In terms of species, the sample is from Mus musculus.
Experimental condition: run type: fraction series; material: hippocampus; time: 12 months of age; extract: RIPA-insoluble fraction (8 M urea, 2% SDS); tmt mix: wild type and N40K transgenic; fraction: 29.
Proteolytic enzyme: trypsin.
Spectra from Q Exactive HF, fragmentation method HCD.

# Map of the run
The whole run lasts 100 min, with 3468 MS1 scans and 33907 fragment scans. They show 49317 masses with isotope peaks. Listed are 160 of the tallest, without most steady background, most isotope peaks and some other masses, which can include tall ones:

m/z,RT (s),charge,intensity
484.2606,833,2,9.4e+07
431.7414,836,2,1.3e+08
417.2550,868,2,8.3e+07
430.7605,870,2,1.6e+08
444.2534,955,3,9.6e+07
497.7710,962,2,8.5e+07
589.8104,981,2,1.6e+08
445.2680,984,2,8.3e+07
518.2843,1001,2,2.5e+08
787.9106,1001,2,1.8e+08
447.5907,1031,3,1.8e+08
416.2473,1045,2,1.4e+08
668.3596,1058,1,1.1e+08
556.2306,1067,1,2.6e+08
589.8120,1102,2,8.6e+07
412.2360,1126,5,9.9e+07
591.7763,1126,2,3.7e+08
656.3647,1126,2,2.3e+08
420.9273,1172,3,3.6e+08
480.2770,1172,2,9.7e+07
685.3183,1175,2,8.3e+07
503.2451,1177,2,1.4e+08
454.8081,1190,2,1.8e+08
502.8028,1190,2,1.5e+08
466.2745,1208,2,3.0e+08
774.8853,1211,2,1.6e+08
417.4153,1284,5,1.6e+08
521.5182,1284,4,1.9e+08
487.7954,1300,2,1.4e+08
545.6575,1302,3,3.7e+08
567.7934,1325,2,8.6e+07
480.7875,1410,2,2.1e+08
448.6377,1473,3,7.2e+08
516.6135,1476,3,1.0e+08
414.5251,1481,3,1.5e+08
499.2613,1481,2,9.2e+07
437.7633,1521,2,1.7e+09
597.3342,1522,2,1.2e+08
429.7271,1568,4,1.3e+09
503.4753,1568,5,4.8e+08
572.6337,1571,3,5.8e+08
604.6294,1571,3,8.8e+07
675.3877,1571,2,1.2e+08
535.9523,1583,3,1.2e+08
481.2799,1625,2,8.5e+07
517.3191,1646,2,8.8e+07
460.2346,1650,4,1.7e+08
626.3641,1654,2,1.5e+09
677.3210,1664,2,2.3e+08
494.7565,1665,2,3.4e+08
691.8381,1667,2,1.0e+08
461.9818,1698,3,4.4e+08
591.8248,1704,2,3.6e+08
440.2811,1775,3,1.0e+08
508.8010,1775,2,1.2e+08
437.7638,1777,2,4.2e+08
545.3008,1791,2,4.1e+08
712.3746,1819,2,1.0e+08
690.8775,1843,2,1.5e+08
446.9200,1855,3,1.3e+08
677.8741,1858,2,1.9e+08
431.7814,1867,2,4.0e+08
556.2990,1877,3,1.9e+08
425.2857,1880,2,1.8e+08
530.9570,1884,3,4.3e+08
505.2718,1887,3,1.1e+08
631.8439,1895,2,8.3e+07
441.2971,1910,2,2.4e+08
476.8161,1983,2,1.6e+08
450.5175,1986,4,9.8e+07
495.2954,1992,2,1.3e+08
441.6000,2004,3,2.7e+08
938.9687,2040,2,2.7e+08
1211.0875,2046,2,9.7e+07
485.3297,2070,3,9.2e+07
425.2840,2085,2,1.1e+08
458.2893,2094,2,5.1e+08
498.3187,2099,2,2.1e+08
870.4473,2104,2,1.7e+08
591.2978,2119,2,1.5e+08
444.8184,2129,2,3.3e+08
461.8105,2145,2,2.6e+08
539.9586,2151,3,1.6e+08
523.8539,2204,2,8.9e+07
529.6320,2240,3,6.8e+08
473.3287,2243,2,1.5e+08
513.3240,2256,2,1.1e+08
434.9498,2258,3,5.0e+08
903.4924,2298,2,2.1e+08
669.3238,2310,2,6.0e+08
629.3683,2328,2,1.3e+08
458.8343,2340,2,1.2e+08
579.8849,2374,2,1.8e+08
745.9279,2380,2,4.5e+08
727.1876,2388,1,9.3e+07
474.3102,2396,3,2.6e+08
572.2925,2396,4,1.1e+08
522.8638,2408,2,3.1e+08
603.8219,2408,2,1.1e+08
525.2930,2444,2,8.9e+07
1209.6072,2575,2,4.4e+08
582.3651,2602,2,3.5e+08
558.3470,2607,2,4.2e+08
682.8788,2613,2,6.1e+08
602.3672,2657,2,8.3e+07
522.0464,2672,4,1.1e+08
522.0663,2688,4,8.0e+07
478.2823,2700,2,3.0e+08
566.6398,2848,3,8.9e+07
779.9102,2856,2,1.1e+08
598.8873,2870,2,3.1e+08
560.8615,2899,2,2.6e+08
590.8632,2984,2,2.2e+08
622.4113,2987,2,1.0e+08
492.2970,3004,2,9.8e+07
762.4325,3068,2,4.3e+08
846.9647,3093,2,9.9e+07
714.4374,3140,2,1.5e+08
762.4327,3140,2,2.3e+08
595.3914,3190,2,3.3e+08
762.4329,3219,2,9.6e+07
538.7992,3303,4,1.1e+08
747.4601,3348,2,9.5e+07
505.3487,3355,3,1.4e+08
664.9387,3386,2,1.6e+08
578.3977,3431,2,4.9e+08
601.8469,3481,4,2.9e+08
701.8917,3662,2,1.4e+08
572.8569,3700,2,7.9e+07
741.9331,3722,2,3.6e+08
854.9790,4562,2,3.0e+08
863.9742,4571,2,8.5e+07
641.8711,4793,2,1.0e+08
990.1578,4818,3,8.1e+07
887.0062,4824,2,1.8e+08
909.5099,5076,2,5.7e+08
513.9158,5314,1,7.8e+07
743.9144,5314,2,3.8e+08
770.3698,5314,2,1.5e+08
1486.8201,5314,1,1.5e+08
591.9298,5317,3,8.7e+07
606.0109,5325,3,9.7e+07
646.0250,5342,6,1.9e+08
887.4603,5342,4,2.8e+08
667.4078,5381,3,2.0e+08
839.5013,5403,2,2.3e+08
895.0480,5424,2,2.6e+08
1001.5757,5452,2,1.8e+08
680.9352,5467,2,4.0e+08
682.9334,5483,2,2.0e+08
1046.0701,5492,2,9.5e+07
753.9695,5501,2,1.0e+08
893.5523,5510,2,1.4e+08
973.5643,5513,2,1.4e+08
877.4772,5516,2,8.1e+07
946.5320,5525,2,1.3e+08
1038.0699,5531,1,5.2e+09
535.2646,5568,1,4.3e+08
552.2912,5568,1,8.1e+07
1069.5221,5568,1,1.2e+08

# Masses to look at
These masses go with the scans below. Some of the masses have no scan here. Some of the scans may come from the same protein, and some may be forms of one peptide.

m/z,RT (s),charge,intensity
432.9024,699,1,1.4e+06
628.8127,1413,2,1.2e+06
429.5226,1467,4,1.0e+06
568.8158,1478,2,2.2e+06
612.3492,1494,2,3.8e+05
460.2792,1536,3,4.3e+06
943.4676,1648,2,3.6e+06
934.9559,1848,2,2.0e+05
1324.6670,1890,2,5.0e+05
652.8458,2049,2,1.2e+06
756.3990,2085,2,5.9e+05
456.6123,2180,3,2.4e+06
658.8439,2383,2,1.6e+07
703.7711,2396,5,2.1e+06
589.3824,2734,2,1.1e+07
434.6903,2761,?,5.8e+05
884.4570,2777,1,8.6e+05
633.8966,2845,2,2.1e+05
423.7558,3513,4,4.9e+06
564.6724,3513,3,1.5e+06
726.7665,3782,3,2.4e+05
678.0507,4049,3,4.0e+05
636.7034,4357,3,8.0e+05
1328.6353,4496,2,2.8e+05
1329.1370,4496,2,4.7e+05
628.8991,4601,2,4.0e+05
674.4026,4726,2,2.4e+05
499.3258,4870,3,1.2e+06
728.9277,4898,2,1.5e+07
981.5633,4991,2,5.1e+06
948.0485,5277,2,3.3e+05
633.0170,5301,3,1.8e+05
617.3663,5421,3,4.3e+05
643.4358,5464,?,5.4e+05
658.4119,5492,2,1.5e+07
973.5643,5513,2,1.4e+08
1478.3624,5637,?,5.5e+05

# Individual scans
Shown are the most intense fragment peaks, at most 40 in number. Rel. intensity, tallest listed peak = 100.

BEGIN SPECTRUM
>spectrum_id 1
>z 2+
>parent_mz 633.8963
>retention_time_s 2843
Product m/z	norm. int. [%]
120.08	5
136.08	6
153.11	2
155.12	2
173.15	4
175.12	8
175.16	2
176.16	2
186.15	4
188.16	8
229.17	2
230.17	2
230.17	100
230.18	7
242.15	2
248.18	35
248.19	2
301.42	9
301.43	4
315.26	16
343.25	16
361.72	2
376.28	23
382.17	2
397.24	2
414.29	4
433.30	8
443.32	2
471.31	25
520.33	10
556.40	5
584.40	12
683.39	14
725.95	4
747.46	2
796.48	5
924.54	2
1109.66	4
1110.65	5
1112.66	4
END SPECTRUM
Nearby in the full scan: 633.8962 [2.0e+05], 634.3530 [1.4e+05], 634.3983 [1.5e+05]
Best candidate: (tmt)-IQIYSGK(tmt)
Confidence: near certain
Alternative assignments: none close
From: Contactin-associated protein like 5-1 (Cntnap5a, Q0V8T9)
Ions assigned:
136.08  imm. Y
230.17  intact tag
315.26  a_1
343.25  b_1
376.28  y_1
433.30  y_2
443.32  a_2
471.31  b_2
520.33  y_3
556.40  a_3
584.40  b_3
683.39  y_4
747.46  b_4
796.48  y_5
924.54  y_6

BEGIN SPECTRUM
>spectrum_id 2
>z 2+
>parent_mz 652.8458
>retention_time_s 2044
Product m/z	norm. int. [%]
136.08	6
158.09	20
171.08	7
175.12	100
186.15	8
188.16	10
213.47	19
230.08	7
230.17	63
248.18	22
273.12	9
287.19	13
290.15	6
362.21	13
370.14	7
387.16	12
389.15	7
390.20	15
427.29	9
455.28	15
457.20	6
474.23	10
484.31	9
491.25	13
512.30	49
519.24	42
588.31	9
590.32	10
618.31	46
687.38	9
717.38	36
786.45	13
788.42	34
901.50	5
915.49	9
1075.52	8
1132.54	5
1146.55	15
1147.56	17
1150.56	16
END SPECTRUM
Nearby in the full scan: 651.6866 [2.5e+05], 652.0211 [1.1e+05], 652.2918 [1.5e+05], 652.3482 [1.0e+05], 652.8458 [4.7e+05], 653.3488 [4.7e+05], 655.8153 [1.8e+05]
Best candidate: (tmt)-C(cam)EVVALNDR
Confidence: near certain
Alternative assignments: none close
From: Junctional adhesion molecule C (Jam3, Q9D8B7)
Ions assigned:
158.09  y_1-NH3
175.12  y_1
230.08  ND internal
230.17  intact tag
273.12  y_2-NH3
290.15  y_2
362.21  a_1
387.16  y_3-NH3
390.20  b_1
491.25  a_2
519.24  b_2
588.31  y_5
590.32  a_3
618.31  b_3
687.38  y_6
717.38  b_4
786.45  y_7
788.42  b_5
901.50  b_6
915.49  y_8

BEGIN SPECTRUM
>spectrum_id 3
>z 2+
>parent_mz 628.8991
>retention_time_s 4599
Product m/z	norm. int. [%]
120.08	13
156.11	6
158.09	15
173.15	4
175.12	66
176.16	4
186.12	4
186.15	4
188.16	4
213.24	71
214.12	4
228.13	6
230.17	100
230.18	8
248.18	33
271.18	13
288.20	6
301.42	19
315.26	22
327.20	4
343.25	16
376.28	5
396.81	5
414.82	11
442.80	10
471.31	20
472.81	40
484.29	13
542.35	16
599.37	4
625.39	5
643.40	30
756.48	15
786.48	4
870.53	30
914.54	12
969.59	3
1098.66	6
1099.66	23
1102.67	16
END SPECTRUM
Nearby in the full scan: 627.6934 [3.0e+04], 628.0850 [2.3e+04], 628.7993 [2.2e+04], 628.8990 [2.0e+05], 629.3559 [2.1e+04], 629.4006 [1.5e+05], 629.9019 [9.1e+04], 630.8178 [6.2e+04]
Best candidate: (tmt)-LQATLNVLR
Confidence: near certain
Alternative assignments: none close
From: Janus kinase and microtubule-interacting protein 1 (Jakmip1, Q8BVL9)
Ions assigned:
158.09  y_1-NH3
175.12  y_1
186.12  NV-CO internal
214.12  NV internal
228.13  LN internal
230.17  intact tag
271.18  y_2-NH3
288.20  y_2
315.26  a_1
327.20  LNV internal
343.25  b_1
471.31  b_2
484.29  y_4-NH3
542.35  b_3
625.39  b_4-H2O
643.40  b_4
756.48  b_5
786.48  y_7
870.53  b_6
914.54  y_8
969.59  b_7

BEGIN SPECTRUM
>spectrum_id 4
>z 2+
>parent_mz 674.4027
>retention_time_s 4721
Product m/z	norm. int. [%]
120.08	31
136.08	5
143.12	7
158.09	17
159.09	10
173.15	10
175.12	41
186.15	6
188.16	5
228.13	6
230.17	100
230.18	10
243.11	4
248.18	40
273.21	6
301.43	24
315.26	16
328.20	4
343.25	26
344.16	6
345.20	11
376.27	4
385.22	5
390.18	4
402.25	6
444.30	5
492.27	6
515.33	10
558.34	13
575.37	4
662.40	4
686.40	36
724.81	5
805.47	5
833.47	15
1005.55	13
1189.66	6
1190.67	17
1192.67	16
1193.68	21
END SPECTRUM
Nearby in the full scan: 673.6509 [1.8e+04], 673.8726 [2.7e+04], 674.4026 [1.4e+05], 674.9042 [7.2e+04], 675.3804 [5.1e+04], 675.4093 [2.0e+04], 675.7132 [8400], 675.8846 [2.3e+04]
Best candidate: (tmt)-LTNQFLGGLR
Confidence: near certain
Alternative assignments: none close
From: Synaptotagmin-like protein 2 (Sytl2, Q99N50)
Ions assigned:
120.08  imm. F
158.09  y_1-NH3
175.12  y_1
228.13  LGG internal
230.17  intact tag
243.11  NQ internal
315.26  a_1
328.20  y_3-NH3
343.25  b_1
344.16  TNQ internal
385.22  y_4-NH3
390.18  NQF internal
402.25  y_4
444.30  b_2
515.33  y_5
558.34  b_3
662.40  y_6
686.40  b_4
805.47  a_5
833.47  b_5
1005.55  y_9

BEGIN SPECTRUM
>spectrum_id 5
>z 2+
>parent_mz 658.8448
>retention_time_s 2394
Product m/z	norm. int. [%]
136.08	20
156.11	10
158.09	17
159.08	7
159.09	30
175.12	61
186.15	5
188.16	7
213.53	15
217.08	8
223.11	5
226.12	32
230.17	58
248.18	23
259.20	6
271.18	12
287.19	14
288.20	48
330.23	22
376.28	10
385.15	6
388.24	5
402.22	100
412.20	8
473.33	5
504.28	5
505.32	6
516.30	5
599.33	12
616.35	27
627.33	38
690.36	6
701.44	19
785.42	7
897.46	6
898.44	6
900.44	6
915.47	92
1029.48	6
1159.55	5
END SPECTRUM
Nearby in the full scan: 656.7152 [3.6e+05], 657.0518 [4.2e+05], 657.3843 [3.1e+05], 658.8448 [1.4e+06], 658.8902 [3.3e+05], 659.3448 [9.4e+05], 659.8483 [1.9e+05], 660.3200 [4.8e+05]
Best candidate: (tmt)-GDPQWSELR
Confidence: near certain
Alternative assignments: none close
From: DmX-like protein 2 (Dmxl2, Q8BPN8)
Ions assigned:
158.09  y_1-NH3
159.09  imm. W
175.12  y_1
217.08  SE internal
226.12  PQ internal
230.17  intact tag
259.20  a_1
271.18  y_2-NH3
287.19  b_1
288.20  y_2
402.22  b_2
412.20  PQW internal
504.28  y_4
599.33  a_4
627.33  b_4
690.36  y_5
897.46  y_7-H2O
898.44  y_7-NH3
900.44  b_6
915.47  y_7
1029.48  b_7

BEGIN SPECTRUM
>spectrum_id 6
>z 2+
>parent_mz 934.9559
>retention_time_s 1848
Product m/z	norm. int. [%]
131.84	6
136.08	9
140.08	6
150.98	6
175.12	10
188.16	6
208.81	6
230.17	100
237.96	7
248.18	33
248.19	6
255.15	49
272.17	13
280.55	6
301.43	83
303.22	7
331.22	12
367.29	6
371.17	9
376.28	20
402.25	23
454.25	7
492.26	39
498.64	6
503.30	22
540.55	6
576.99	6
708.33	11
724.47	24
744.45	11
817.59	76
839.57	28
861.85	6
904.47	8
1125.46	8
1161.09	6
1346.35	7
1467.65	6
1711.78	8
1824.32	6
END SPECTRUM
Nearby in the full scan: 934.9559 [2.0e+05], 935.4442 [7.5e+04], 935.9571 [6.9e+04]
Best candidate: (tmt)-TATLQC(cam)QESEGYPR
Confidence: near certain
Alternative assignments: none close
From: Junctional adhesion molecule C (Jam3, Q9D8B7)
Ions assigned:
136.08  imm. Y
175.12  y_1
230.17  intact tag
255.15  y_2-NH3
272.17  y_2
303.22  a_1
331.22  b_1
402.25  b_2
492.26  y_4
503.30  b_3
708.33  y_6
744.45  b_5
904.47  b_6
1125.46  y_9
1467.65  y_12

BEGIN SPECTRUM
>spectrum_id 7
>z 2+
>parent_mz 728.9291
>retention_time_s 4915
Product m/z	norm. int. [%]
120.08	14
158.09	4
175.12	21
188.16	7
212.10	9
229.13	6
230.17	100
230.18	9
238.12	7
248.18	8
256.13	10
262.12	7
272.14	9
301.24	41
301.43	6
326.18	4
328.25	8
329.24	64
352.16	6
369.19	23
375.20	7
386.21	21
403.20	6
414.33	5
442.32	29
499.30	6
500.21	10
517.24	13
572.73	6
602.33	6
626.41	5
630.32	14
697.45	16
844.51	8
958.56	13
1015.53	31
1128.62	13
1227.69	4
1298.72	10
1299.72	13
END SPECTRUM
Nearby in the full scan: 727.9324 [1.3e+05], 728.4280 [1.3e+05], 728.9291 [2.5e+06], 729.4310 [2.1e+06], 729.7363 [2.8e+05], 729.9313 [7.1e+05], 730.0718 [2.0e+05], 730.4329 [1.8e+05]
Best candidate: (tmt)-VLPSAFNIPNR
Confidence: near certain
Alternative assignments: none close
From: DmX-like protein 2 (Dmxl2, Q8BPN8)
Ions assigned:
120.08  imm. F
158.09  y_1-NH3
175.12  y_1
212.10  PN internal
230.17  intact tag
238.12  PSA-H2O internal
256.13  PSA internal
262.12  FN internal
272.14  y_2-NH3
301.24  a_1
329.24  b_1
369.19  y_3-NH3
375.20  FNI internal
386.21  y_3
403.20  PSAF internal
414.33  a_2
442.32  b_2
499.30  y_4
517.24  PSAFN internal
626.41  b_4
630.32  PSAFNI internal
697.45  b_5
844.51  b_6
958.56  b_7
1015.53  y_9
1128.62  y_10

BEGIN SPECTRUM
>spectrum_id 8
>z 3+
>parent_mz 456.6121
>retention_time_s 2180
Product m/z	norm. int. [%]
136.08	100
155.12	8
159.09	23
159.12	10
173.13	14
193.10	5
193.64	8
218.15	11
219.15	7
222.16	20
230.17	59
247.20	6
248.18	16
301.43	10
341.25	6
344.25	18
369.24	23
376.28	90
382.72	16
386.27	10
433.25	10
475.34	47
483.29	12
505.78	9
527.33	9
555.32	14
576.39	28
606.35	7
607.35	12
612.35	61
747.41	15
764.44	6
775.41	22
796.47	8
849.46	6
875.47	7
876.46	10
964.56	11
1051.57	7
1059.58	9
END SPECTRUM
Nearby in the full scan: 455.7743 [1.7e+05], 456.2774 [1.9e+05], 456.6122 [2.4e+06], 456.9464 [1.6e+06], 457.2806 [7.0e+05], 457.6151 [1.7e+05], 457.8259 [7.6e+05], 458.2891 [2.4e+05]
Best candidate: (tmt)-RWGYTVK(tmt)
Confidence: near certain
Alternative assignments: none close
From: Ornithine aminotransferase, mitochondrial (Oat, P29758)
Ions assigned:
136.08  imm. Y
159.09  imm. W
193.64  b_1++
230.17  intact tag
376.28  y_1
386.27  b_1
475.34  y_2
555.32  b_2-NH3
576.39  y_3
612.35  b_3-NH3
775.41  b_4-NH3
796.47  y_5
875.47  b_5-H2O
876.46  b_5-NH3

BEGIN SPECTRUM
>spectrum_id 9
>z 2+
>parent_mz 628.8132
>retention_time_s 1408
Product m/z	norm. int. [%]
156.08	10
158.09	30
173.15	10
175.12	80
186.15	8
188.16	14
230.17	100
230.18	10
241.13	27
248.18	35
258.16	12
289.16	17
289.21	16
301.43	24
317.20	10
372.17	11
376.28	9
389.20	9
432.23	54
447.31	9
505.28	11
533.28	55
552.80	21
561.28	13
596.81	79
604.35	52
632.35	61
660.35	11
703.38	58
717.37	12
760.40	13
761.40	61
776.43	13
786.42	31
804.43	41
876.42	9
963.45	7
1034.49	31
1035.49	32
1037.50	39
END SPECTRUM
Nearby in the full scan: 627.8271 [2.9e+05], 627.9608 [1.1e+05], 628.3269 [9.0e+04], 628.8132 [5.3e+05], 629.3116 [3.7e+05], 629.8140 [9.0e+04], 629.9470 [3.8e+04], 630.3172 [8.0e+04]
Best candidate: (tmt)-SDTVATMM(ox)R
Confidence: likely
Alternative assignments: (tmt)-SDTVATM(ox)MR (long shot)
The peaks do not settle the modification site.
From: SH3 and multiple ankyrin repeat domains protein 2 (Shank2, Q80Z38)
Ions assigned (first sequence):
158.09  y_1-NH3
175.12  y_1
230.17  intact tag
258.16  y_2-CH4SO
289.21  a_1
317.20  b_1
389.20  y_3-CH4SO
432.23  b_2
505.28  a_3
533.28  b_3
561.28  y_5-CH4SO
596.81  prec-CH4SO++
604.35  a_4
632.35  b_4
660.35  y_6-CH4SO
703.38  b_5
761.40  y_7-CH4SO
776.43  a_6
786.42  b_6-H2O
804.43  b_6
876.42  y_8-CH4SO

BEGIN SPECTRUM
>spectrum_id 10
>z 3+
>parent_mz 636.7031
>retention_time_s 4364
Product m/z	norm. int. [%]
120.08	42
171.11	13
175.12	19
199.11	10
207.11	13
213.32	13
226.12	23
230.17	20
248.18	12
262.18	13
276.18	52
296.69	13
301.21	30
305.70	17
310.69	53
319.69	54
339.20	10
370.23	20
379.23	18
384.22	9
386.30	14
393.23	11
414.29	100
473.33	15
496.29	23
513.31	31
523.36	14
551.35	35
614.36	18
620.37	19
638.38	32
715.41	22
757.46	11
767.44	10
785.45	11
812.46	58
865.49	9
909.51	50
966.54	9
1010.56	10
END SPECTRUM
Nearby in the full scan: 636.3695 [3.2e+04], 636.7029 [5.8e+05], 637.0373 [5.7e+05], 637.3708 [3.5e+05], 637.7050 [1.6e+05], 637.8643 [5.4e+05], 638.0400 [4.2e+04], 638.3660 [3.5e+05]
Best candidate: (tmt)-ALHSFITPPTTPQLR
Confidence: near certain
Alternative assignments: none close
From: Kinase suppressor of Ras 1 (Ksr1, Q61097)
Ions assigned:
120.08  imm. F
171.11  TP-CO internal
175.12  y_1
199.11  TP internal
226.12  PQ internal
230.17  intact tag
276.18  b_3++
301.21  b_1
310.69  b_4-H2O++
319.69  b_4++
339.20  PQL internal
384.22  b_5-H2O++
386.30  a_2
393.23  b_5++
414.29  b_2
496.29  y_4-NH3
513.31  y_4
523.36  a_3
551.35  b_3
614.36  y_5
620.37  b_4-H2O
638.38  b_4
715.41  y_6
757.46  a_5
767.44  b_5-H2O
785.45  b_5
812.46  y_7
909.51  y_8
1010.56  y_9

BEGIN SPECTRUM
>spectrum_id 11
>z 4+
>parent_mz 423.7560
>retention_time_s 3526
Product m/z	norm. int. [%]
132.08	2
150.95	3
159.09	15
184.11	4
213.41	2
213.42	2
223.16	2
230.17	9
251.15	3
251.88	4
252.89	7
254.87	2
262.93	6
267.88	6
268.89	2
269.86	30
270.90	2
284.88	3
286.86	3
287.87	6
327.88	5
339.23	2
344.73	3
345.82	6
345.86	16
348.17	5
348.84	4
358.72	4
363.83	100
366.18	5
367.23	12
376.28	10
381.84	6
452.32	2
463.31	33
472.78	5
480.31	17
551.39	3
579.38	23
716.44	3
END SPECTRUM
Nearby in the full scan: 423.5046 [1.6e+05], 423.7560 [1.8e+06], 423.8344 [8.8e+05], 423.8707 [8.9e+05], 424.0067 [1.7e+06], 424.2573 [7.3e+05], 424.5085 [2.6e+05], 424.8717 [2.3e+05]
Best candidate: (tmt)-HLVHLDWVSK(tmt)
Confidence: near certain
Alternative assignments: none close
From: DmX-like protein 2 (Dmxl2, Q8BPN8)
Ions assigned:
159.09  imm. W
223.16  y_2-H2O++
230.17  intact tag
339.23  a_1
358.72  b_4++
366.18  HLD internal
367.23  b_1
376.28  y_1
452.32  a_2
463.31  y_2
472.78  b_6++
480.31  b_2
551.39  a_3
579.38  b_3
716.44  b_4

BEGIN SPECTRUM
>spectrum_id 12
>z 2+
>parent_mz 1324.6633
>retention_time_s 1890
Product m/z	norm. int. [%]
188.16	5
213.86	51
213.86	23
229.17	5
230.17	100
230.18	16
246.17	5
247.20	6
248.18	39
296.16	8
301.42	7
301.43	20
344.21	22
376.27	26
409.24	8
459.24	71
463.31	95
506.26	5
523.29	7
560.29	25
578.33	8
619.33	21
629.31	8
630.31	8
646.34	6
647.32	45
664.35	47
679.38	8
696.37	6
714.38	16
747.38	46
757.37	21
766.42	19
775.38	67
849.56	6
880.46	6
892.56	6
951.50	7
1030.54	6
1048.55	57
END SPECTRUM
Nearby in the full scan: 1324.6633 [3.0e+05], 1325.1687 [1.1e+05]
Best candidate: (tmt)-NDTSQPPTLNSSQPANSTDSK(tmt) selected as M+1
Confidence: likely
Alternative assignments: (tmt)-NDTSQPPTLN(deam)SSQPANSTDSK(tmt) (long shot); (tmt)-NDTSQPPTLNSSQ(deam)PANSTDSK(tmt) (long shot)
Either deamidation, or the instrument picked a heavier isotope.
From: SH3 and multiple ankyrin repeat domains protein 2 (Shank2, Q80Z38)
Ions assigned (first sequence):
230.17  intact tag
296.16  PPT internal
344.21  b_1
376.27  y_1
409.24  PPTL internal
459.24  b_2
463.31  y_2
523.29  PPTLN internal
560.29  b_3
578.33  y_3
619.33  a_4
629.31  b_4-H2O
630.31  b_4-H2O 13C
647.32  b_4
679.38  y_4
747.38  a_5
757.37  b_5-H2O
766.42  y_5
775.38  b_5
880.46  y_6
951.50  y_7
1030.54  y_8-H2O
1048.55  y_8

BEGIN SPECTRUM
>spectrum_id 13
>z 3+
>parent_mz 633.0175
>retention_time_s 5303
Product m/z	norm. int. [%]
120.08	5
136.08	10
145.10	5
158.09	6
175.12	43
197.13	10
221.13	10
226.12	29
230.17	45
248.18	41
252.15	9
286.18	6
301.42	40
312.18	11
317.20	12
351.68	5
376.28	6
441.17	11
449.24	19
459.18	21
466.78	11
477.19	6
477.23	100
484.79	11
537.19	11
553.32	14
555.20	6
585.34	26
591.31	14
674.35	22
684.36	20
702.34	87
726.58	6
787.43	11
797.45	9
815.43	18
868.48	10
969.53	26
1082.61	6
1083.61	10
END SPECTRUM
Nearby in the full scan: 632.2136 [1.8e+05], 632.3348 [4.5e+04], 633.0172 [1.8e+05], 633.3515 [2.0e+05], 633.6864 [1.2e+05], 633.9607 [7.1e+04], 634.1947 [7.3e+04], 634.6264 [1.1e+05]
Best candidate: (tmt)-SC(cam)PQIITALMLQHR
Confidence: near certain
Alternative assignments: none close
From: URB2 ribosome biogenesis 2 homolog (S. cerevisiae) (Urb2, E9Q7L1)
Ions assigned:
158.09  y_1-NH3
175.12  y_1
226.12  PQ internal
230.17  intact tag
286.18  ITA internal
312.18  y_2
317.20  b_1
449.24  a_2
477.23  b_2
553.32  y_4
674.35  a_4
684.36  y_5
702.34  b_4
787.43  a_5
797.45  y_6
815.43  b_5
868.48  y_7
969.53  y_8
1082.61  y_9

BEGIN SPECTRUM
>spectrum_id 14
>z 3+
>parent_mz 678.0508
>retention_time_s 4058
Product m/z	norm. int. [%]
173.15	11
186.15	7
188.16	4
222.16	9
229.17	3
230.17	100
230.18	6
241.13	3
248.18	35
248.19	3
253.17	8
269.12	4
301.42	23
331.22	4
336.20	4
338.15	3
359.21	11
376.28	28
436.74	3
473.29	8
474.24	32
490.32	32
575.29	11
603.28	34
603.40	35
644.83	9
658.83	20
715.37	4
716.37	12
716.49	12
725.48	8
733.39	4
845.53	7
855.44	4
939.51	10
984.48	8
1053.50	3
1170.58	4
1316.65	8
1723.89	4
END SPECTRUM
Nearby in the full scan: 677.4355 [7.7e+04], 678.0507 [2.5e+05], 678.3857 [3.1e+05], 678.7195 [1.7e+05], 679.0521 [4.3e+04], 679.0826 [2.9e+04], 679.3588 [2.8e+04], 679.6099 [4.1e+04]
Best candidate: (tmt)-EDEIRESVEIINK(tmt)
Confidence: near certain
Alternative assignments: none close
From: Ornithine aminotransferase, mitochondrial (Oat, P29758)
Ions assigned:
230.17  intact tag
331.22  a_1
359.21  b_1
376.28  y_1
436.74  b_5++
473.29  y_2-NH3
474.24  b_2
490.32  y_2
575.29  a_3
603.28  b_3
603.40  y_3
658.83  b_9++
715.37  b_10++
716.37  b_4
716.49  y_4
845.53  y_5
855.44  b_5-NH3
984.48  b_6-NH3
1170.58  b_8-NH3
1316.65  b_9

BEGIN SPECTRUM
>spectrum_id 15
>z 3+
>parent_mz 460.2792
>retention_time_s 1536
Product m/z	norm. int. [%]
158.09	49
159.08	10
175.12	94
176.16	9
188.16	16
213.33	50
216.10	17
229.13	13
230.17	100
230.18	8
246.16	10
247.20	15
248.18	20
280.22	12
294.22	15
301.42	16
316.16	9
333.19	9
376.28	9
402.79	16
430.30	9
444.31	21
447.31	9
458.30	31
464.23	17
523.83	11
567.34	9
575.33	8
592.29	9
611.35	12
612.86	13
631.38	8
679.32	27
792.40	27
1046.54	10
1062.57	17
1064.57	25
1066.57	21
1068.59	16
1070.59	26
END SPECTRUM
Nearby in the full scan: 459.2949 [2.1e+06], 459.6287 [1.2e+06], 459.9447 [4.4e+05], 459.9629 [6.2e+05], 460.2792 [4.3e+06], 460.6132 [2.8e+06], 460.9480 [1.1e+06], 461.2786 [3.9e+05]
Best candidate: (tmt)-K(tmt)LSQMSAR
Confidence: near certain
Alternative assignments: none close
From: Protein FAM81A (Fam81a, Q3UXZ6)
Ions assigned:
158.09  y_1-NH3
159.08  SA internal
175.12  y_1
216.10  SQ internal
229.13  y_2-NH3
230.17  intact tag
246.16  y_2
294.22  b_1++
316.16  y_3-NH3
333.19  y_3
458.30  b_4++
464.23  y_4
523.83  b_5++
567.34  b_6++
592.29  y_5
679.32  y_6
792.40  y_7

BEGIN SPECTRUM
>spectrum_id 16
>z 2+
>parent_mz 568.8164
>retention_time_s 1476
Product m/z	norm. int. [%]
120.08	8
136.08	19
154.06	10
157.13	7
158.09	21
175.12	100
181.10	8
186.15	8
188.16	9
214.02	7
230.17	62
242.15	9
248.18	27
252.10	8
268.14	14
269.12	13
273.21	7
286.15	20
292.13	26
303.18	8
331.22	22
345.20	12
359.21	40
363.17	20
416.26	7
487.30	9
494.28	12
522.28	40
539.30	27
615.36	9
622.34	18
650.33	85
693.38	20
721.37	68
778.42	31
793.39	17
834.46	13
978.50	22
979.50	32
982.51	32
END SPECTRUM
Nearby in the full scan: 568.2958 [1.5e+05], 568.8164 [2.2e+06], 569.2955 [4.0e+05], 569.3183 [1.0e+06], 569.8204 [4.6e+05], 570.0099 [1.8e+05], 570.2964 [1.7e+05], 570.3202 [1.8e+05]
Best candidate: (tmt)-EYQALQR
Confidence: near certain
Alternative assignments: none close
From: Janus kinase and microtubule-interacting protein 1 (Jakmip1, Q8BVL9) (or a close relative)
Ions assigned:
136.08  imm. Y
158.09  y_1-NH3
175.12  y_1
230.17  intact tag
242.15  LQ internal
286.15  y_2-NH3
292.13  YQ internal
303.18  y_2
331.22  a_1
359.21  b_1
363.17  YQA internal
416.26  y_3
487.30  y_4
494.28  a_2
522.28  b_2
615.36  y_5
622.34  a_3
650.33  b_3
693.38  a_4
721.37  b_4
778.42  y_6
834.46  b_5

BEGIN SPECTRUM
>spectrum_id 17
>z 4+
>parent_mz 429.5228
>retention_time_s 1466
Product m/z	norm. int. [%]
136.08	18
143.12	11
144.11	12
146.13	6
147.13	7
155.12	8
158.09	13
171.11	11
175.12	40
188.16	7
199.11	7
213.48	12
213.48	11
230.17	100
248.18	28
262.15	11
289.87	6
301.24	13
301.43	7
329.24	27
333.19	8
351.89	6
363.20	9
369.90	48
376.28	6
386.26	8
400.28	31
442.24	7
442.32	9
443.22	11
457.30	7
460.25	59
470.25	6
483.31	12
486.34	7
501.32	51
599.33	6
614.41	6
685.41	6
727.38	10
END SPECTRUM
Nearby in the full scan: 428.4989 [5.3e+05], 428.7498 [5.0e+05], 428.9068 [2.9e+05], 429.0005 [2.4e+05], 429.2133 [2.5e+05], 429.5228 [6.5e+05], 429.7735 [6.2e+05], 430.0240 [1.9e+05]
Best candidate: (tmt)-VATIK(tmt)QRPTSR
Confidence: near certain
Alternative assignments: none close
From: SH3 and multiple ankyrin repeat domains protein 2 (Shank2, Q80Z38)
Ions assigned:
158.09  y_1-NH3
171.11  PT-CO internal
175.12  y_1
199.11  PT internal
230.17  intact tag
262.15  y_2
301.24  a_1
329.24  b_1
363.20  y_3
400.28  b_2
442.24  y_4-H2O
443.22  y_4-NH3
460.25  y_4
483.31  b_3-H2O
486.34  b_5++
501.32  b_3
599.33  y_5-NH3
614.41  b_4
685.41  y_10-NH3++
727.38  y_6-NH3

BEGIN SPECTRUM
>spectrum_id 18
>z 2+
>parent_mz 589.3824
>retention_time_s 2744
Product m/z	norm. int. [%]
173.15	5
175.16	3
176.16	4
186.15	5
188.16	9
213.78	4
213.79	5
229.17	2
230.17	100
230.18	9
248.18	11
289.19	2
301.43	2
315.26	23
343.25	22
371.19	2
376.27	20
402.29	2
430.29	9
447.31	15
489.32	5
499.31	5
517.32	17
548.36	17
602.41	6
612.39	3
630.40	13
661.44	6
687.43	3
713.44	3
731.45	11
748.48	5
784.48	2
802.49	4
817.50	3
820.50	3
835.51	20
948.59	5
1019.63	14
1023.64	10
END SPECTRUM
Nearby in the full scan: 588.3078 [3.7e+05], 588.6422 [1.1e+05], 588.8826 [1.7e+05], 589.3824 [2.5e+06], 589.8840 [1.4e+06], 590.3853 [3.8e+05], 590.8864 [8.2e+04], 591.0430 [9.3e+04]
Best candidate: (tmt)-ISSLTAK(tmt)
Confidence: near certain
Alternative assignments: none close
From: DmX-like protein 2 (Dmxl2, Q8BPN8)
Ions assigned:
230.17  intact tag
315.26  a_1
343.25  b_1
376.27  y_1
402.29  a_2
430.29  b_2
447.31  y_2
489.32  a_3
499.31  b_3-H2O
517.32  b_3
548.36  y_3
602.41  a_4
612.39  b_4-H2O
630.40  b_4
661.44  y_4
713.44  b_5-H2O
731.45  b_5
748.48  y_5
784.48  b_6-H2O
802.49  b_6
817.50  y_6-H2O
835.51  y_6

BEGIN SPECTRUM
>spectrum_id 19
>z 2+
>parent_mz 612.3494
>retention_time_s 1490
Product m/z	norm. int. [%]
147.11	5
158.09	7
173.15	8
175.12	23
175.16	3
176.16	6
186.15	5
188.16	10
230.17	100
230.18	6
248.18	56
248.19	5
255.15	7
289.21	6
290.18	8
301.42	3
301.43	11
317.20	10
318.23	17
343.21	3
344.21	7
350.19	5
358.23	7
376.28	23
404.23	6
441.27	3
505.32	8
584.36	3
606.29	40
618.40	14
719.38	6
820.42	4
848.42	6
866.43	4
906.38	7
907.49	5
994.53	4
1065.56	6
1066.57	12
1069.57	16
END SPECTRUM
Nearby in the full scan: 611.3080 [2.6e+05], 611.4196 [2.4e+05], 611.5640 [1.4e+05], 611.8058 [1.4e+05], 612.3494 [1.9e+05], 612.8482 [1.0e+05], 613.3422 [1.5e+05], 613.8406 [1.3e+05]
Best candidate: (tmt)-SSSDLEK(tmt)
Confidence: near certain
Alternative assignments: none close
From: Inactive tyrosine-protein kinase PRAG1 (Prag1, Q571I4)
Ions assigned:
230.17  intact tag
289.21  a_1
317.20  b_1
376.28  y_1
404.23  b_2
505.32  y_2
606.29  b_4
618.40  y_3
719.38  b_5
820.42  a_6
848.42  b_6
907.49  y_6

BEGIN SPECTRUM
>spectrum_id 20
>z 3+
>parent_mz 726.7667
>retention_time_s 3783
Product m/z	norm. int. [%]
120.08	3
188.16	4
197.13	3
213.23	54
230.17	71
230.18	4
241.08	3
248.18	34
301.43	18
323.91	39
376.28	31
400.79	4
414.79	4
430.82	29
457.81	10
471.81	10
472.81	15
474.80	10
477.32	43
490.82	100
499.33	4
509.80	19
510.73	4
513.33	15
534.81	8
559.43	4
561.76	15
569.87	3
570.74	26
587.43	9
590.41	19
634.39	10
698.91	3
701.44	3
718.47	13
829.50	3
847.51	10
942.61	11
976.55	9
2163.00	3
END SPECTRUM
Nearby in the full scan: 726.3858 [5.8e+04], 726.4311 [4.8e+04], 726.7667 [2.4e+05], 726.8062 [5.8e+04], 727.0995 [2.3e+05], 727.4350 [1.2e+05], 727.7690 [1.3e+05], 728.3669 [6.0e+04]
Best candidate: (tmt)-K(tmt)LQNM(ox)LEEQLTK(tmt)
Confidence: near certain
Alternative assignments: none close
From: GRIP1-associated protein 1 (Gripap1, Q8VD04)
Ions assigned:
230.17  intact tag
376.28  y_1
414.79  b_3++
471.81  b_4++
477.32  y_2
559.43  a_1
587.43  b_1
590.41  y_3
701.44  y_4-NH3
718.47  y_4
829.50  y_5-H2O
847.51  y_5
942.61  b_4
976.55  y_6

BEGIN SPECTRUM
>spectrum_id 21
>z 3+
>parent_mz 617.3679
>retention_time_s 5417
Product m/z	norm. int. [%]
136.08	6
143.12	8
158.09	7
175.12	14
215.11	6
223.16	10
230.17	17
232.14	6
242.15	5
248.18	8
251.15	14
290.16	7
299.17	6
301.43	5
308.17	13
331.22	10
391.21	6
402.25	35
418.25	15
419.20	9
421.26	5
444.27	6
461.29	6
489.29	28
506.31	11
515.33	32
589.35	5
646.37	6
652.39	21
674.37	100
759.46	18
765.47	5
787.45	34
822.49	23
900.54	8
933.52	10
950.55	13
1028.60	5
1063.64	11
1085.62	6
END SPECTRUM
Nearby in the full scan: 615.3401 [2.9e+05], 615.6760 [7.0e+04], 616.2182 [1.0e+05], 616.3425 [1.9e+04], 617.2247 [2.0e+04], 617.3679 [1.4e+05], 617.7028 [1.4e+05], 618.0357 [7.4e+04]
Best candidate: (tmt)-TSAQGILQGLHLGLGR
Confidence: near certain
Alternative assignments: none close
From: Isoform 2 of Major facilitator superfamily domain-containing protein 6 (Mfsd6, Q8CBH5-2) (or a close relative)
Ions assigned:
158.09  y_1-NH3
175.12  y_1
215.11  y_2-NH3
223.16  LH-CO internal
230.17  intact tag
232.14  y_2
242.15  LQ internal
251.15  LH internal
299.17  QGI internal
308.17  GLH internal
331.22  b_1
402.25  y_4
418.25  b_2
421.26  GLHL internal
461.29  a_3
489.29  b_3
515.33  y_5
646.37  a_5
652.39  y_6
674.37  b_5
759.46  a_6
765.47  y_7
787.45  b_6
822.49  y_8
900.54  b_7
933.52  y_9-NH3
950.55  y_9
1028.60  b_8
1063.64  y_10
1085.62  b_9

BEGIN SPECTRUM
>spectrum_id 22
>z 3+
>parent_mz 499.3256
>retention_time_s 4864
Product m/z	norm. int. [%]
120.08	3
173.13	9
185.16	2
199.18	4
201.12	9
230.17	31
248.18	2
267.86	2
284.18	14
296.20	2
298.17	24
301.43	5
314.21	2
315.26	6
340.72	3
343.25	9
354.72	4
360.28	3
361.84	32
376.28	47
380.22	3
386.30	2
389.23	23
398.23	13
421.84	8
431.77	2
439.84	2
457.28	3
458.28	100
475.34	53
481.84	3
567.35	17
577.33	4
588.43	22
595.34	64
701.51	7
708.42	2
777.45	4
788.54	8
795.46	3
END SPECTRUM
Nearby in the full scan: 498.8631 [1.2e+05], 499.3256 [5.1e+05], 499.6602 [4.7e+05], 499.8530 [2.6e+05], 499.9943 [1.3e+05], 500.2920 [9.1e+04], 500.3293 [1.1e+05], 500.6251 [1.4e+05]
Best candidate: (tmt)-IDHLSLIVK(tmt)
Confidence: near certain
Alternative assignments: none close
From: Protein FAM81A (Fam81a, Q3UXZ6)
Ions assigned:
173.13  LS-CO internal
201.12  LS internal
230.17  intact tag
296.20  LSL-H2O internal
298.17  b_3++
314.21  LSL internal
315.26  a_1
343.25  b_1
354.72  b_4++
376.28  y_1
389.23  b_5-H2O++
398.23  b_5++
458.28  b_2
475.34  y_2
567.35  a_3
577.33  b_3-H2O
588.43  y_3
595.34  b_3
701.51  y_4
708.42  b_4
777.45  b_5-H2O
788.54  y_5
795.46  b_5

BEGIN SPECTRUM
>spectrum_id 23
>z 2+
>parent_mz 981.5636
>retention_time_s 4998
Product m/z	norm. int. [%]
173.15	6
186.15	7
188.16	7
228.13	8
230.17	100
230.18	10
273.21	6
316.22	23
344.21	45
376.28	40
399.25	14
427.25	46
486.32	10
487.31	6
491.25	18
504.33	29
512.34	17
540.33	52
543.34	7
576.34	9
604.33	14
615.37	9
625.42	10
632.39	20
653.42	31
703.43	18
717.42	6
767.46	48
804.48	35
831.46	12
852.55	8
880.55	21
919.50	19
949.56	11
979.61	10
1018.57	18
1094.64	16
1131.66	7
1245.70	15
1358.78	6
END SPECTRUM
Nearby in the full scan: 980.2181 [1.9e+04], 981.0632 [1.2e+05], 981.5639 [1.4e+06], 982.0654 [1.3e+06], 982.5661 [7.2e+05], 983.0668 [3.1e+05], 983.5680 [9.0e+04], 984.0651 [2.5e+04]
Best candidate: (tmt)-NM(ox)LINIVDTAQQK(tmt)
Confidence: near certain
Alternative assignments: none close
From: SH3 and multiple ankyrin repeat domains protein 2 (Shank2, Q80Z38)
Ions assigned:
228.13  IN internal
230.17  intact tag
316.22  a_1
344.21  b_1
376.28  y_1
427.25  b_2-CH4SO
486.32  y_2-H2O
487.31  y_2-NH3
491.25  b_2
504.33  y_2
540.33  b_3-CH4SO
576.34  a_3
604.33  b_3
615.37  y_3-NH3
632.39  y_3
653.42  b_4-CH4SO
703.43  y_4
717.42  b_4
767.46  b_5-CH4SO
804.48  y_5
831.46  b_5
880.55  b_6-CH4SO
919.50  y_6
949.56  prec-CH4SO++
979.61  b_7-CH4SO
1018.57  y_7
1094.64  b_8-CH4SO
1131.66  y_8
1245.70  y_9
1358.78  y_10

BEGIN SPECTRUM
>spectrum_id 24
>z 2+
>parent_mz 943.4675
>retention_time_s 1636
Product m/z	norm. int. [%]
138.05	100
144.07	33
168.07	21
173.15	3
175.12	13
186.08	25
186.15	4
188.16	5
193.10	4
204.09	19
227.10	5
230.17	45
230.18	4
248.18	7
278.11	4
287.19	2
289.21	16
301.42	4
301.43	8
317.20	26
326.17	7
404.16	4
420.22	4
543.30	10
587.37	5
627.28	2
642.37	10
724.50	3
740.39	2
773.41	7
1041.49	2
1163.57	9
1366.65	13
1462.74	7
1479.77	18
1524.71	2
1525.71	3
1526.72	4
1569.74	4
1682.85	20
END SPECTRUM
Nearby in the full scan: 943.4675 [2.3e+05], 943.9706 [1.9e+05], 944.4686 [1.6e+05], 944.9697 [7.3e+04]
Best candidate: (tmt)-SPEVMSTVSGTR, carrying O-linked sugar of composition HexNAc2 (+406.159 Da) at an undetermined site
Confidence: very likely
Alternative assignments: none close
From: SH3 and multiple ankyrin repeat domains protein 2 (Shank2, Q80Z38)
Ions assigned:
138.05  ox HexNAc fragment
144.07  ox HexNAc fragment
168.07  ox HexNAc-2H2O
175.12  y_1
186.08  ox HexNAc-H2O
204.09  ox HexNAc
227.10  PE internal
230.17  intact tag
289.21  a_1
317.20  b_1
326.17  PEV internal
420.22  y_4
543.30  b_3
642.37  b_4
740.39  Y0++
773.41  b_5
1163.57  y_11
1479.77  Y0
1682.85  Y1

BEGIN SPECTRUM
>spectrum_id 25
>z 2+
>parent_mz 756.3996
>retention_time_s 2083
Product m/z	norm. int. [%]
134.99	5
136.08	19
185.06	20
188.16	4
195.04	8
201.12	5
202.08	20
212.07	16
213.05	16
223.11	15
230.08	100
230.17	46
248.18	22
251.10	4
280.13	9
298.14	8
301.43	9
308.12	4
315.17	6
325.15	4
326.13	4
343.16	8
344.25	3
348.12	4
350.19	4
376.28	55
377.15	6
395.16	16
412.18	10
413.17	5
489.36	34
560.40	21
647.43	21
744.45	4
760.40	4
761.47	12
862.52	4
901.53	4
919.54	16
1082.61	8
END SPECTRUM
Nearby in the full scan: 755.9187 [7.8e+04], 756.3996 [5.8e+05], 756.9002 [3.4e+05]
Best candidate: DNISYGTNSALK(tmt)
Confidence: near certain
Alternative assignments: none close
From: Protein FAM81A (Fam81a, Q3UXZ6)
Ions assigned:
136.08  imm. Y
201.12  IS internal
202.08  a_2
212.07  b_2-H2O
213.05  b_2-NH3
223.11  SY-CO internal
230.08  b_2
230.17  intact tag
251.10  SY internal
308.12  SYG internal
315.17  a_3
325.15  b_3-H2O
326.13  b_3-NH3
343.16  b_3
376.28  y_1
412.18  b_4-H2O
413.17  b_4-NH3
489.36  y_2
560.40  y_3
647.43  y_4
744.45  y_5-NH3
761.47  y_5
862.52  y_6
901.53  y_7-H2O
919.54  y_7
1082.61  y_8

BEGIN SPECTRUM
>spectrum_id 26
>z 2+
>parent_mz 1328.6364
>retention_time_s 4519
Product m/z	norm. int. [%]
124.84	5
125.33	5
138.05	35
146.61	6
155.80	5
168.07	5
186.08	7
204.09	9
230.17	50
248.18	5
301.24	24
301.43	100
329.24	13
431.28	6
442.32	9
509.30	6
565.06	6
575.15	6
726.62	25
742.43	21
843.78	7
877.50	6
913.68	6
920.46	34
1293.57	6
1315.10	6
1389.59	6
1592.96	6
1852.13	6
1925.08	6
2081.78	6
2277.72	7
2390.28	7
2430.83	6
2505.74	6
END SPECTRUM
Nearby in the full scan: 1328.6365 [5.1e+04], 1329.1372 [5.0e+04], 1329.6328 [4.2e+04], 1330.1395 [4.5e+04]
Best candidate: (tmt)-VLGENYTLEDEEDSQIC(cam)TVGR
Confidence: very likely
Alternative assignments: none close
From: 116 kDa U5 small nuclear ribonucleoprotein component (Eftud2, O08810)
Ions assigned:
230.17  intact tag
301.24  a_1
329.24  b_1
442.32  b_2
742.43  b_5
920.46  y_8
1293.57  y_11

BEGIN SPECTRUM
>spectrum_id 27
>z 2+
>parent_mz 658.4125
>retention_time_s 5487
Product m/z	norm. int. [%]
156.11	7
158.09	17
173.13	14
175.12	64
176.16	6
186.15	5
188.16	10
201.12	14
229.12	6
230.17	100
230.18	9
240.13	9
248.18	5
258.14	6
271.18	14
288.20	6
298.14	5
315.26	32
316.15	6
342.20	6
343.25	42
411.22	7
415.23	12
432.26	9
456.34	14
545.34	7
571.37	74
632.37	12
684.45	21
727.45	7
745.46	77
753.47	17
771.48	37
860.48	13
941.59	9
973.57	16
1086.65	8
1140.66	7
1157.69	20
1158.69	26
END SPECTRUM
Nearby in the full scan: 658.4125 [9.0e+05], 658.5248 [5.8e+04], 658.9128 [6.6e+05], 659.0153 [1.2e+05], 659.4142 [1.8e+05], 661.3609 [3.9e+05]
Best candidate: (tmt)-LIDISIGSLR
Confidence: near certain
Alternative assignments: none close
From: Kinase suppressor of Ras 1 (Ksr1, Q61097)
Ions assigned:
158.09  y_1-NH3
173.13  IS-CO internal
175.12  y_1
201.12  IS internal
229.12  ID internal
230.17  intact tag
240.13  SIG-H2O internal
258.14  SIG internal
271.18  y_2-NH3
288.20  y_2
298.14  DIS-H2O internal
315.26  a_1
316.15  DIS internal
342.20  IDI internal
343.25  b_1
415.23  y_4-NH3
432.26  y_4
456.34  b_2
545.34  y_5
571.37  b_3
632.37  y_6
684.45  b_4
727.45  y_7-H2O
745.46  y_7
753.47  b_5-H2O
771.48  b_5
860.48  y_8
941.59  b_7
973.57  y_9

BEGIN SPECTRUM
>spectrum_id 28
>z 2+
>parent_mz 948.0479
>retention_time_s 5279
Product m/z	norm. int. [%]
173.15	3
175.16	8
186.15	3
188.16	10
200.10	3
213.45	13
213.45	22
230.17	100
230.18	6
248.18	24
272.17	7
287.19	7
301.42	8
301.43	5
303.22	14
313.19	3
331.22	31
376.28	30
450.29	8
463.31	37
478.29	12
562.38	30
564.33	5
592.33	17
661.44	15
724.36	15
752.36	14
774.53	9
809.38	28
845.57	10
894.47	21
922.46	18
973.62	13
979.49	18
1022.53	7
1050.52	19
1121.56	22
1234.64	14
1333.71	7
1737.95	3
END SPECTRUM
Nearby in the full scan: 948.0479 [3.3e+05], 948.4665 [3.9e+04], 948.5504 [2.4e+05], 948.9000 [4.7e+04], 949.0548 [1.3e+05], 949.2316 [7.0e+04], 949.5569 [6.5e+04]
Best candidate: (tmt)-TFNC(cam)GIGAALVVSK(tmt)
Confidence: near certain
Alternative assignments: none close
From: Trifunctional purine biosynthetic protein adenosine-3 (Gart, Q64737)
Ions assigned:
200.10  GAA internal
230.17  intact tag
303.22  a_1
313.19  IGAA internal
331.22  b_1
376.28  y_1
450.29  a_2
463.31  y_2
478.29  b_2
562.38  y_3
564.33  a_3
592.33  b_3
661.44  y_4
724.36  a_4
752.36  b_4
774.53  y_5
809.38  b_5
845.57  y_6
894.47  a_6
922.46  b_6
973.62  y_8
979.49  b_7
1022.53  a_8
1050.52  b_8
1121.56  b_9
1234.64  b_10
1333.71  b_11

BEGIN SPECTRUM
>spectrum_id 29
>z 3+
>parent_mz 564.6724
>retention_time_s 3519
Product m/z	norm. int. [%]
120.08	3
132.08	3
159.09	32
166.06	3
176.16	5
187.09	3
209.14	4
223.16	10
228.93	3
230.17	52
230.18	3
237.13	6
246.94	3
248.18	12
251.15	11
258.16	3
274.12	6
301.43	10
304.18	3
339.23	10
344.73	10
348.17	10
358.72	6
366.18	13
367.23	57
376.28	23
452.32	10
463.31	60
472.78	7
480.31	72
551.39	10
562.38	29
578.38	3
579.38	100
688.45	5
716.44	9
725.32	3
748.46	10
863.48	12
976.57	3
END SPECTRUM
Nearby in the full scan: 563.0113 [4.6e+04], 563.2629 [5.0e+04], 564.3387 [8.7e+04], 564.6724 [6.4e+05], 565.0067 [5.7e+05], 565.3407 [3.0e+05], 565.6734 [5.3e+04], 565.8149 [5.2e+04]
Same neutral mass as scan 11, at another charge and at about the same time. The peaks in common include that scan's b_1, b_2, b_3, b_4, b_4++, b_6++, y_1 and y_2.
Best candidate: (tmt)-HLVHLDWVSK(tmt)
Confidence: near certain
Alternative assignments: none close
From: DmX-like protein 2 (Dmxl2, Q8BPN8)
Ions assigned:
159.09  imm. W
209.14  VH-CO internal
223.16  y_2-H2O++
230.17  intact tag
237.13  VH internal
251.15  HL internal
339.23  a_1
358.72  b_4++
366.18  HLD internal
367.23  b_1
376.28  y_1
452.32  a_2
463.31  y_2
472.78  b_6++
480.31  b_2
551.39  a_3
562.38  y_3
579.38  b_3
688.45  a_4
716.44  b_4
748.46  y_4
863.48  y_5
976.57  y_6

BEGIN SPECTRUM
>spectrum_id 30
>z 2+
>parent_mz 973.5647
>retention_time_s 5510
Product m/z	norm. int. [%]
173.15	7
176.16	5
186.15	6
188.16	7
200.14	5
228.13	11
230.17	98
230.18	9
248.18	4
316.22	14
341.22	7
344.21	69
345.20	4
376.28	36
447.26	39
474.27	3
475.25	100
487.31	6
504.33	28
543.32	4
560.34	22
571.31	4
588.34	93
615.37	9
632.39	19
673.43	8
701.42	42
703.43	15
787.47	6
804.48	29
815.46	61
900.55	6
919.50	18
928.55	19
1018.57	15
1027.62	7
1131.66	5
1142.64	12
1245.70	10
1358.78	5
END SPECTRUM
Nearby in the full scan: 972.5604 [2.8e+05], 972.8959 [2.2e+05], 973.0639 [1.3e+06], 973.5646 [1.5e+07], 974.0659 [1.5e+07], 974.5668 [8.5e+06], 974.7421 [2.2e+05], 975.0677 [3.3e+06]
Compared with scan 23, the neutral mass is about 16.00 Da lighter. The peaks in common include scan 23's y_3, y_4, y_5, y_6, y_7, y_8, y_9 and y_10. Shifted by that mass: scan 23's b_2 to 475.25, b_3 to 588.34, b_4 to 701.42, b_5 to 815.46.
Best candidate: (tmt)-NMLINIVDTAQQK(tmt)
Confidence: near certain
Alternative assignments: none close
From: SH3 and multiple ankyrin repeat domains protein 2 (Shank2, Q80Z38)
Ions assigned:
200.14  IN-CO internal
228.13  IN internal
230.17  intact tag
316.22  a_1
341.22  LIN internal
344.21  b_1
376.28  y_1
447.26  a_2
475.25  b_2
487.31  y_2-NH3
504.33  y_2
560.34  a_3
571.31  b_3-NH3
588.34  b_3
615.37  y_3-NH3
632.39  y_3
673.43  a_4
701.42  b_4
703.43  y_4
787.47  a_5
804.48  y_5
815.46  b_5
900.55  a_6
919.50  y_6
928.55  b_6
1018.57  y_7
1027.62  b_7
1131.66  y_8
1142.64  b_8
1245.70  y_9
1358.78  y_10

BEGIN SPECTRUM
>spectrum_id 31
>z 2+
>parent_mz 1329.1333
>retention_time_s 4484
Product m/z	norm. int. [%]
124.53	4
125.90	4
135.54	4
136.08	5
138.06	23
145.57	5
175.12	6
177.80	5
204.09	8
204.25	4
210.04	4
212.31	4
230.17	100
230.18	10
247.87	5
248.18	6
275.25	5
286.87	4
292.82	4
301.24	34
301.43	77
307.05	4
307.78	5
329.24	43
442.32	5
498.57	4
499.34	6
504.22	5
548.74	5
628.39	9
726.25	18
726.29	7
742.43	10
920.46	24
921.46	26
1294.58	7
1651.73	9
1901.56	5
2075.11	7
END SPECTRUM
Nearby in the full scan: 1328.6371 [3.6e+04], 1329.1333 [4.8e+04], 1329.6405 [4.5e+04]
Best candidate: (tmt)-VLGENYTLEDEEDSQIC(cam)TVGR selected as M+1
Confidence: likely
Alternative assignments: (tmt)-VLGENYTLEDEEDSQ(deam)IC(cam)TVGR (long shot)
Either deamidation, or the instrument picked a heavier isotope.
From: 116 kDa U5 small nuclear ribonucleoprotein component (Eftud2, O08810), if the peptide is right
Ions assigned (first sequence):
136.08  imm. Y
175.12  y_1
230.17  intact tag
301.24  a_1
329.24  b_1
442.32  b_2
499.34  b_3
628.39  b_4
742.43  b_5
920.46  y_8
921.46  y_8 13C

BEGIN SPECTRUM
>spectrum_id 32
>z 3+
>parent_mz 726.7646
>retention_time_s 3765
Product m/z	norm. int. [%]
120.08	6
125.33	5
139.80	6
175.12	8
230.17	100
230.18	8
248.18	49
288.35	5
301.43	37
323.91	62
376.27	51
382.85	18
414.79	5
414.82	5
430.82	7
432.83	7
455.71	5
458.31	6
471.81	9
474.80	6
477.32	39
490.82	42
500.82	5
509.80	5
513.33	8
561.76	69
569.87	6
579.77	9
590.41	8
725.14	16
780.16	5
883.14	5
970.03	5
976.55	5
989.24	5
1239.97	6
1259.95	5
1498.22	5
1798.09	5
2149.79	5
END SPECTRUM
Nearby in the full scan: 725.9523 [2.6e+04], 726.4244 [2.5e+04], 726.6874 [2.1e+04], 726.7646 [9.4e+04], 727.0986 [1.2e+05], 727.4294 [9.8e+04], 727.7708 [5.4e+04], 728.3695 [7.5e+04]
The same precursor as scan 20 and at about the same time. The peaks in common include that scan's b_3++, b_4++, y_1, y_2, y_3 and y_6.
Best candidate: (tmt)-K(tmt)LQNM(ox)LEEQLTK(tmt)
Confidence: near certain
Alternative assignments: none close
From: GRIP1-associated protein 1 (Gripap1, Q8VD04)
Ions assigned:
230.17  intact tag
376.27  y_1
414.79  b_3++
471.81  b_4++
477.32  y_2
590.41  y_3
976.55  y_6

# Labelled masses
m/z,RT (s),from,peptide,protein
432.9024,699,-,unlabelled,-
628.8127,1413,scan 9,(tmt)-SDTVATMM(ox)R (site uncertain),Shank2
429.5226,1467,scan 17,(tmt)-VATIK(tmt)QRPTSR,Shank2
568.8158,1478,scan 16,(tmt)-EYQALQR,Jakmip1 (or a close relative)
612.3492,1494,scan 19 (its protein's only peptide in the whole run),(tmt)-SSSDLEK(tmt),Prag1 (rests on one peptide)
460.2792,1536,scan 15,(tmt)-K(tmt)LSQMSAR,Fam81a
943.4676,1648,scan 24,"(tmt)-SPEVMSTVSGTR and O-linked sugar of composition HexNAc2 (+406.159 Da), position not fixed by the fragments",Shank2
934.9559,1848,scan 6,(tmt)-TATLQC(cam)QESEGYPR,Jam3
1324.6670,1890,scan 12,(tmt)-NDTSQPPTLNSSQPANSTDSK(tmt) selected as M+1 (uncertain),Shank2
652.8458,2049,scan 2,(tmt)-C(cam)EVVALNDR,Jam3
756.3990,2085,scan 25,DNISYGTNSALK(tmt),Fam81a
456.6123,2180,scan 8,(tmt)-RWGYTVK(tmt),Oat
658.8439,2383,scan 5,(tmt)-GDPQWSELR,Dmxl2
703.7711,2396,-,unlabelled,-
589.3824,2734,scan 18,(tmt)-ISSLTAK(tmt),Dmxl2
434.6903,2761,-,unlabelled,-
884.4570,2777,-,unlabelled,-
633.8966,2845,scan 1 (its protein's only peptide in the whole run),(tmt)-IQIYSGK(tmt),Cntnap5a (rests on one peptide)
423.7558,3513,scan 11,(tmt)-HLVHLDWVSK(tmt),Dmxl2
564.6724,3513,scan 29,(tmt)-HLVHLDWVSK(tmt),Dmxl2
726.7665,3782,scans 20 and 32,(tmt)-K(tmt)LQNM(ox)LEEQLTK(tmt),Gripap1
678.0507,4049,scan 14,(tmt)-EDEIRESVEIINK(tmt),Oat
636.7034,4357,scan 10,(tmt)-ALHSFITPPTTPQLR,Ksr1
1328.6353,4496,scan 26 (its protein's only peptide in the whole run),(tmt)-VLGENYTLEDEEDSQIC(cam)TVGR,Eftud2 (rests on one peptide)
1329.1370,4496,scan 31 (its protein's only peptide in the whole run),(tmt)-VLGENYTLEDEEDSQIC(cam)TVGR selected as M+1 (uncertain),"Eftud2, if the peptide is right (rests on one peptide)"
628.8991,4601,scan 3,(tmt)-LQATLNVLR,Jakmip1
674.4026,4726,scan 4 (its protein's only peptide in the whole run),(tmt)-LTNQFLGGLR,Sytl2 (rests on one peptide)
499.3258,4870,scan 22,(tmt)-IDHLSLIVK(tmt),Fam81a
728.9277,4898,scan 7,(tmt)-VLPSAFNIPNR,Dmxl2
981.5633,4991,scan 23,(tmt)-NM(ox)LINIVDTAQQK(tmt),Shank2
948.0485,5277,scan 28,(tmt)-TFNC(cam)GIGAALVVSK(tmt),Gart
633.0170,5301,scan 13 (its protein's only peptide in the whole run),(tmt)-SC(cam)PQIITALMLQHR,Urb2 (rests on one peptide)
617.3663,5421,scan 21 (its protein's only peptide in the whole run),(tmt)-TSAQGILQGLHLGLGR,Mfsd6 (or a close relative) (rests on one peptide)
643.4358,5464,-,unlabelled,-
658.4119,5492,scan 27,(tmt)-LIDISIGSLR,Ksr1
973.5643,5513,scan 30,(tmt)-NMLINIVDTAQQK(tmt),Shank2
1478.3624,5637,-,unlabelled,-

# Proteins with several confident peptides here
- Scans 2 and 6: 2 peptides of Junctional adhesion molecule C (Jam3, Q9D8B7). These scans cover residues 115-123 and 155-168 of its 310 residues.
- Scans 3 and 16: 2 peptides of Janus kinase and microtubule-interacting protein 1 (Jakmip1, Q8BVL9). These scans cover residues 113-121 and 494-500 of its 626 residues. 1 of the peptides could also come from a close relative.
- Scans 5, 7, 11, 18 and 29: 4 peptides of DmX-like protein 2 (Dmxl2, Q8BPN8). These scans cover residues 1168-1177, 1622-1630, 1913-1919 and 3017-3027 of its 3032 residues.
- Scans 8 and 14: 2 peptides of Ornithine aminotransferase, mitochondrial (Oat, P29758). These scans cover residues 155-161 and 422-434 of its 439 residues.
- Scans 9, 12, 17, 23, 24 and 30: 5 peptides of SH3 and multiple ankyrin repeat domains protein 2 (Shank2, Q80Z38). These scans cover residues 419-429, 564-572, 922-934, 1068-1088 and 1286-1297 of its 1476 residues.
- Scans 10 and 27: 2 peptides of Kinase suppressor of Ras 1 (Ksr1, Q61097). These scans cover residues 45-54 and 250-264 of its 873 residues.
- Scans 15, 22 and 25: 3 peptides of Protein FAM81A (Fam81a, Q3UXZ6). These scans cover residues 105-116, 248-256 and 269-276 of its 364 residues.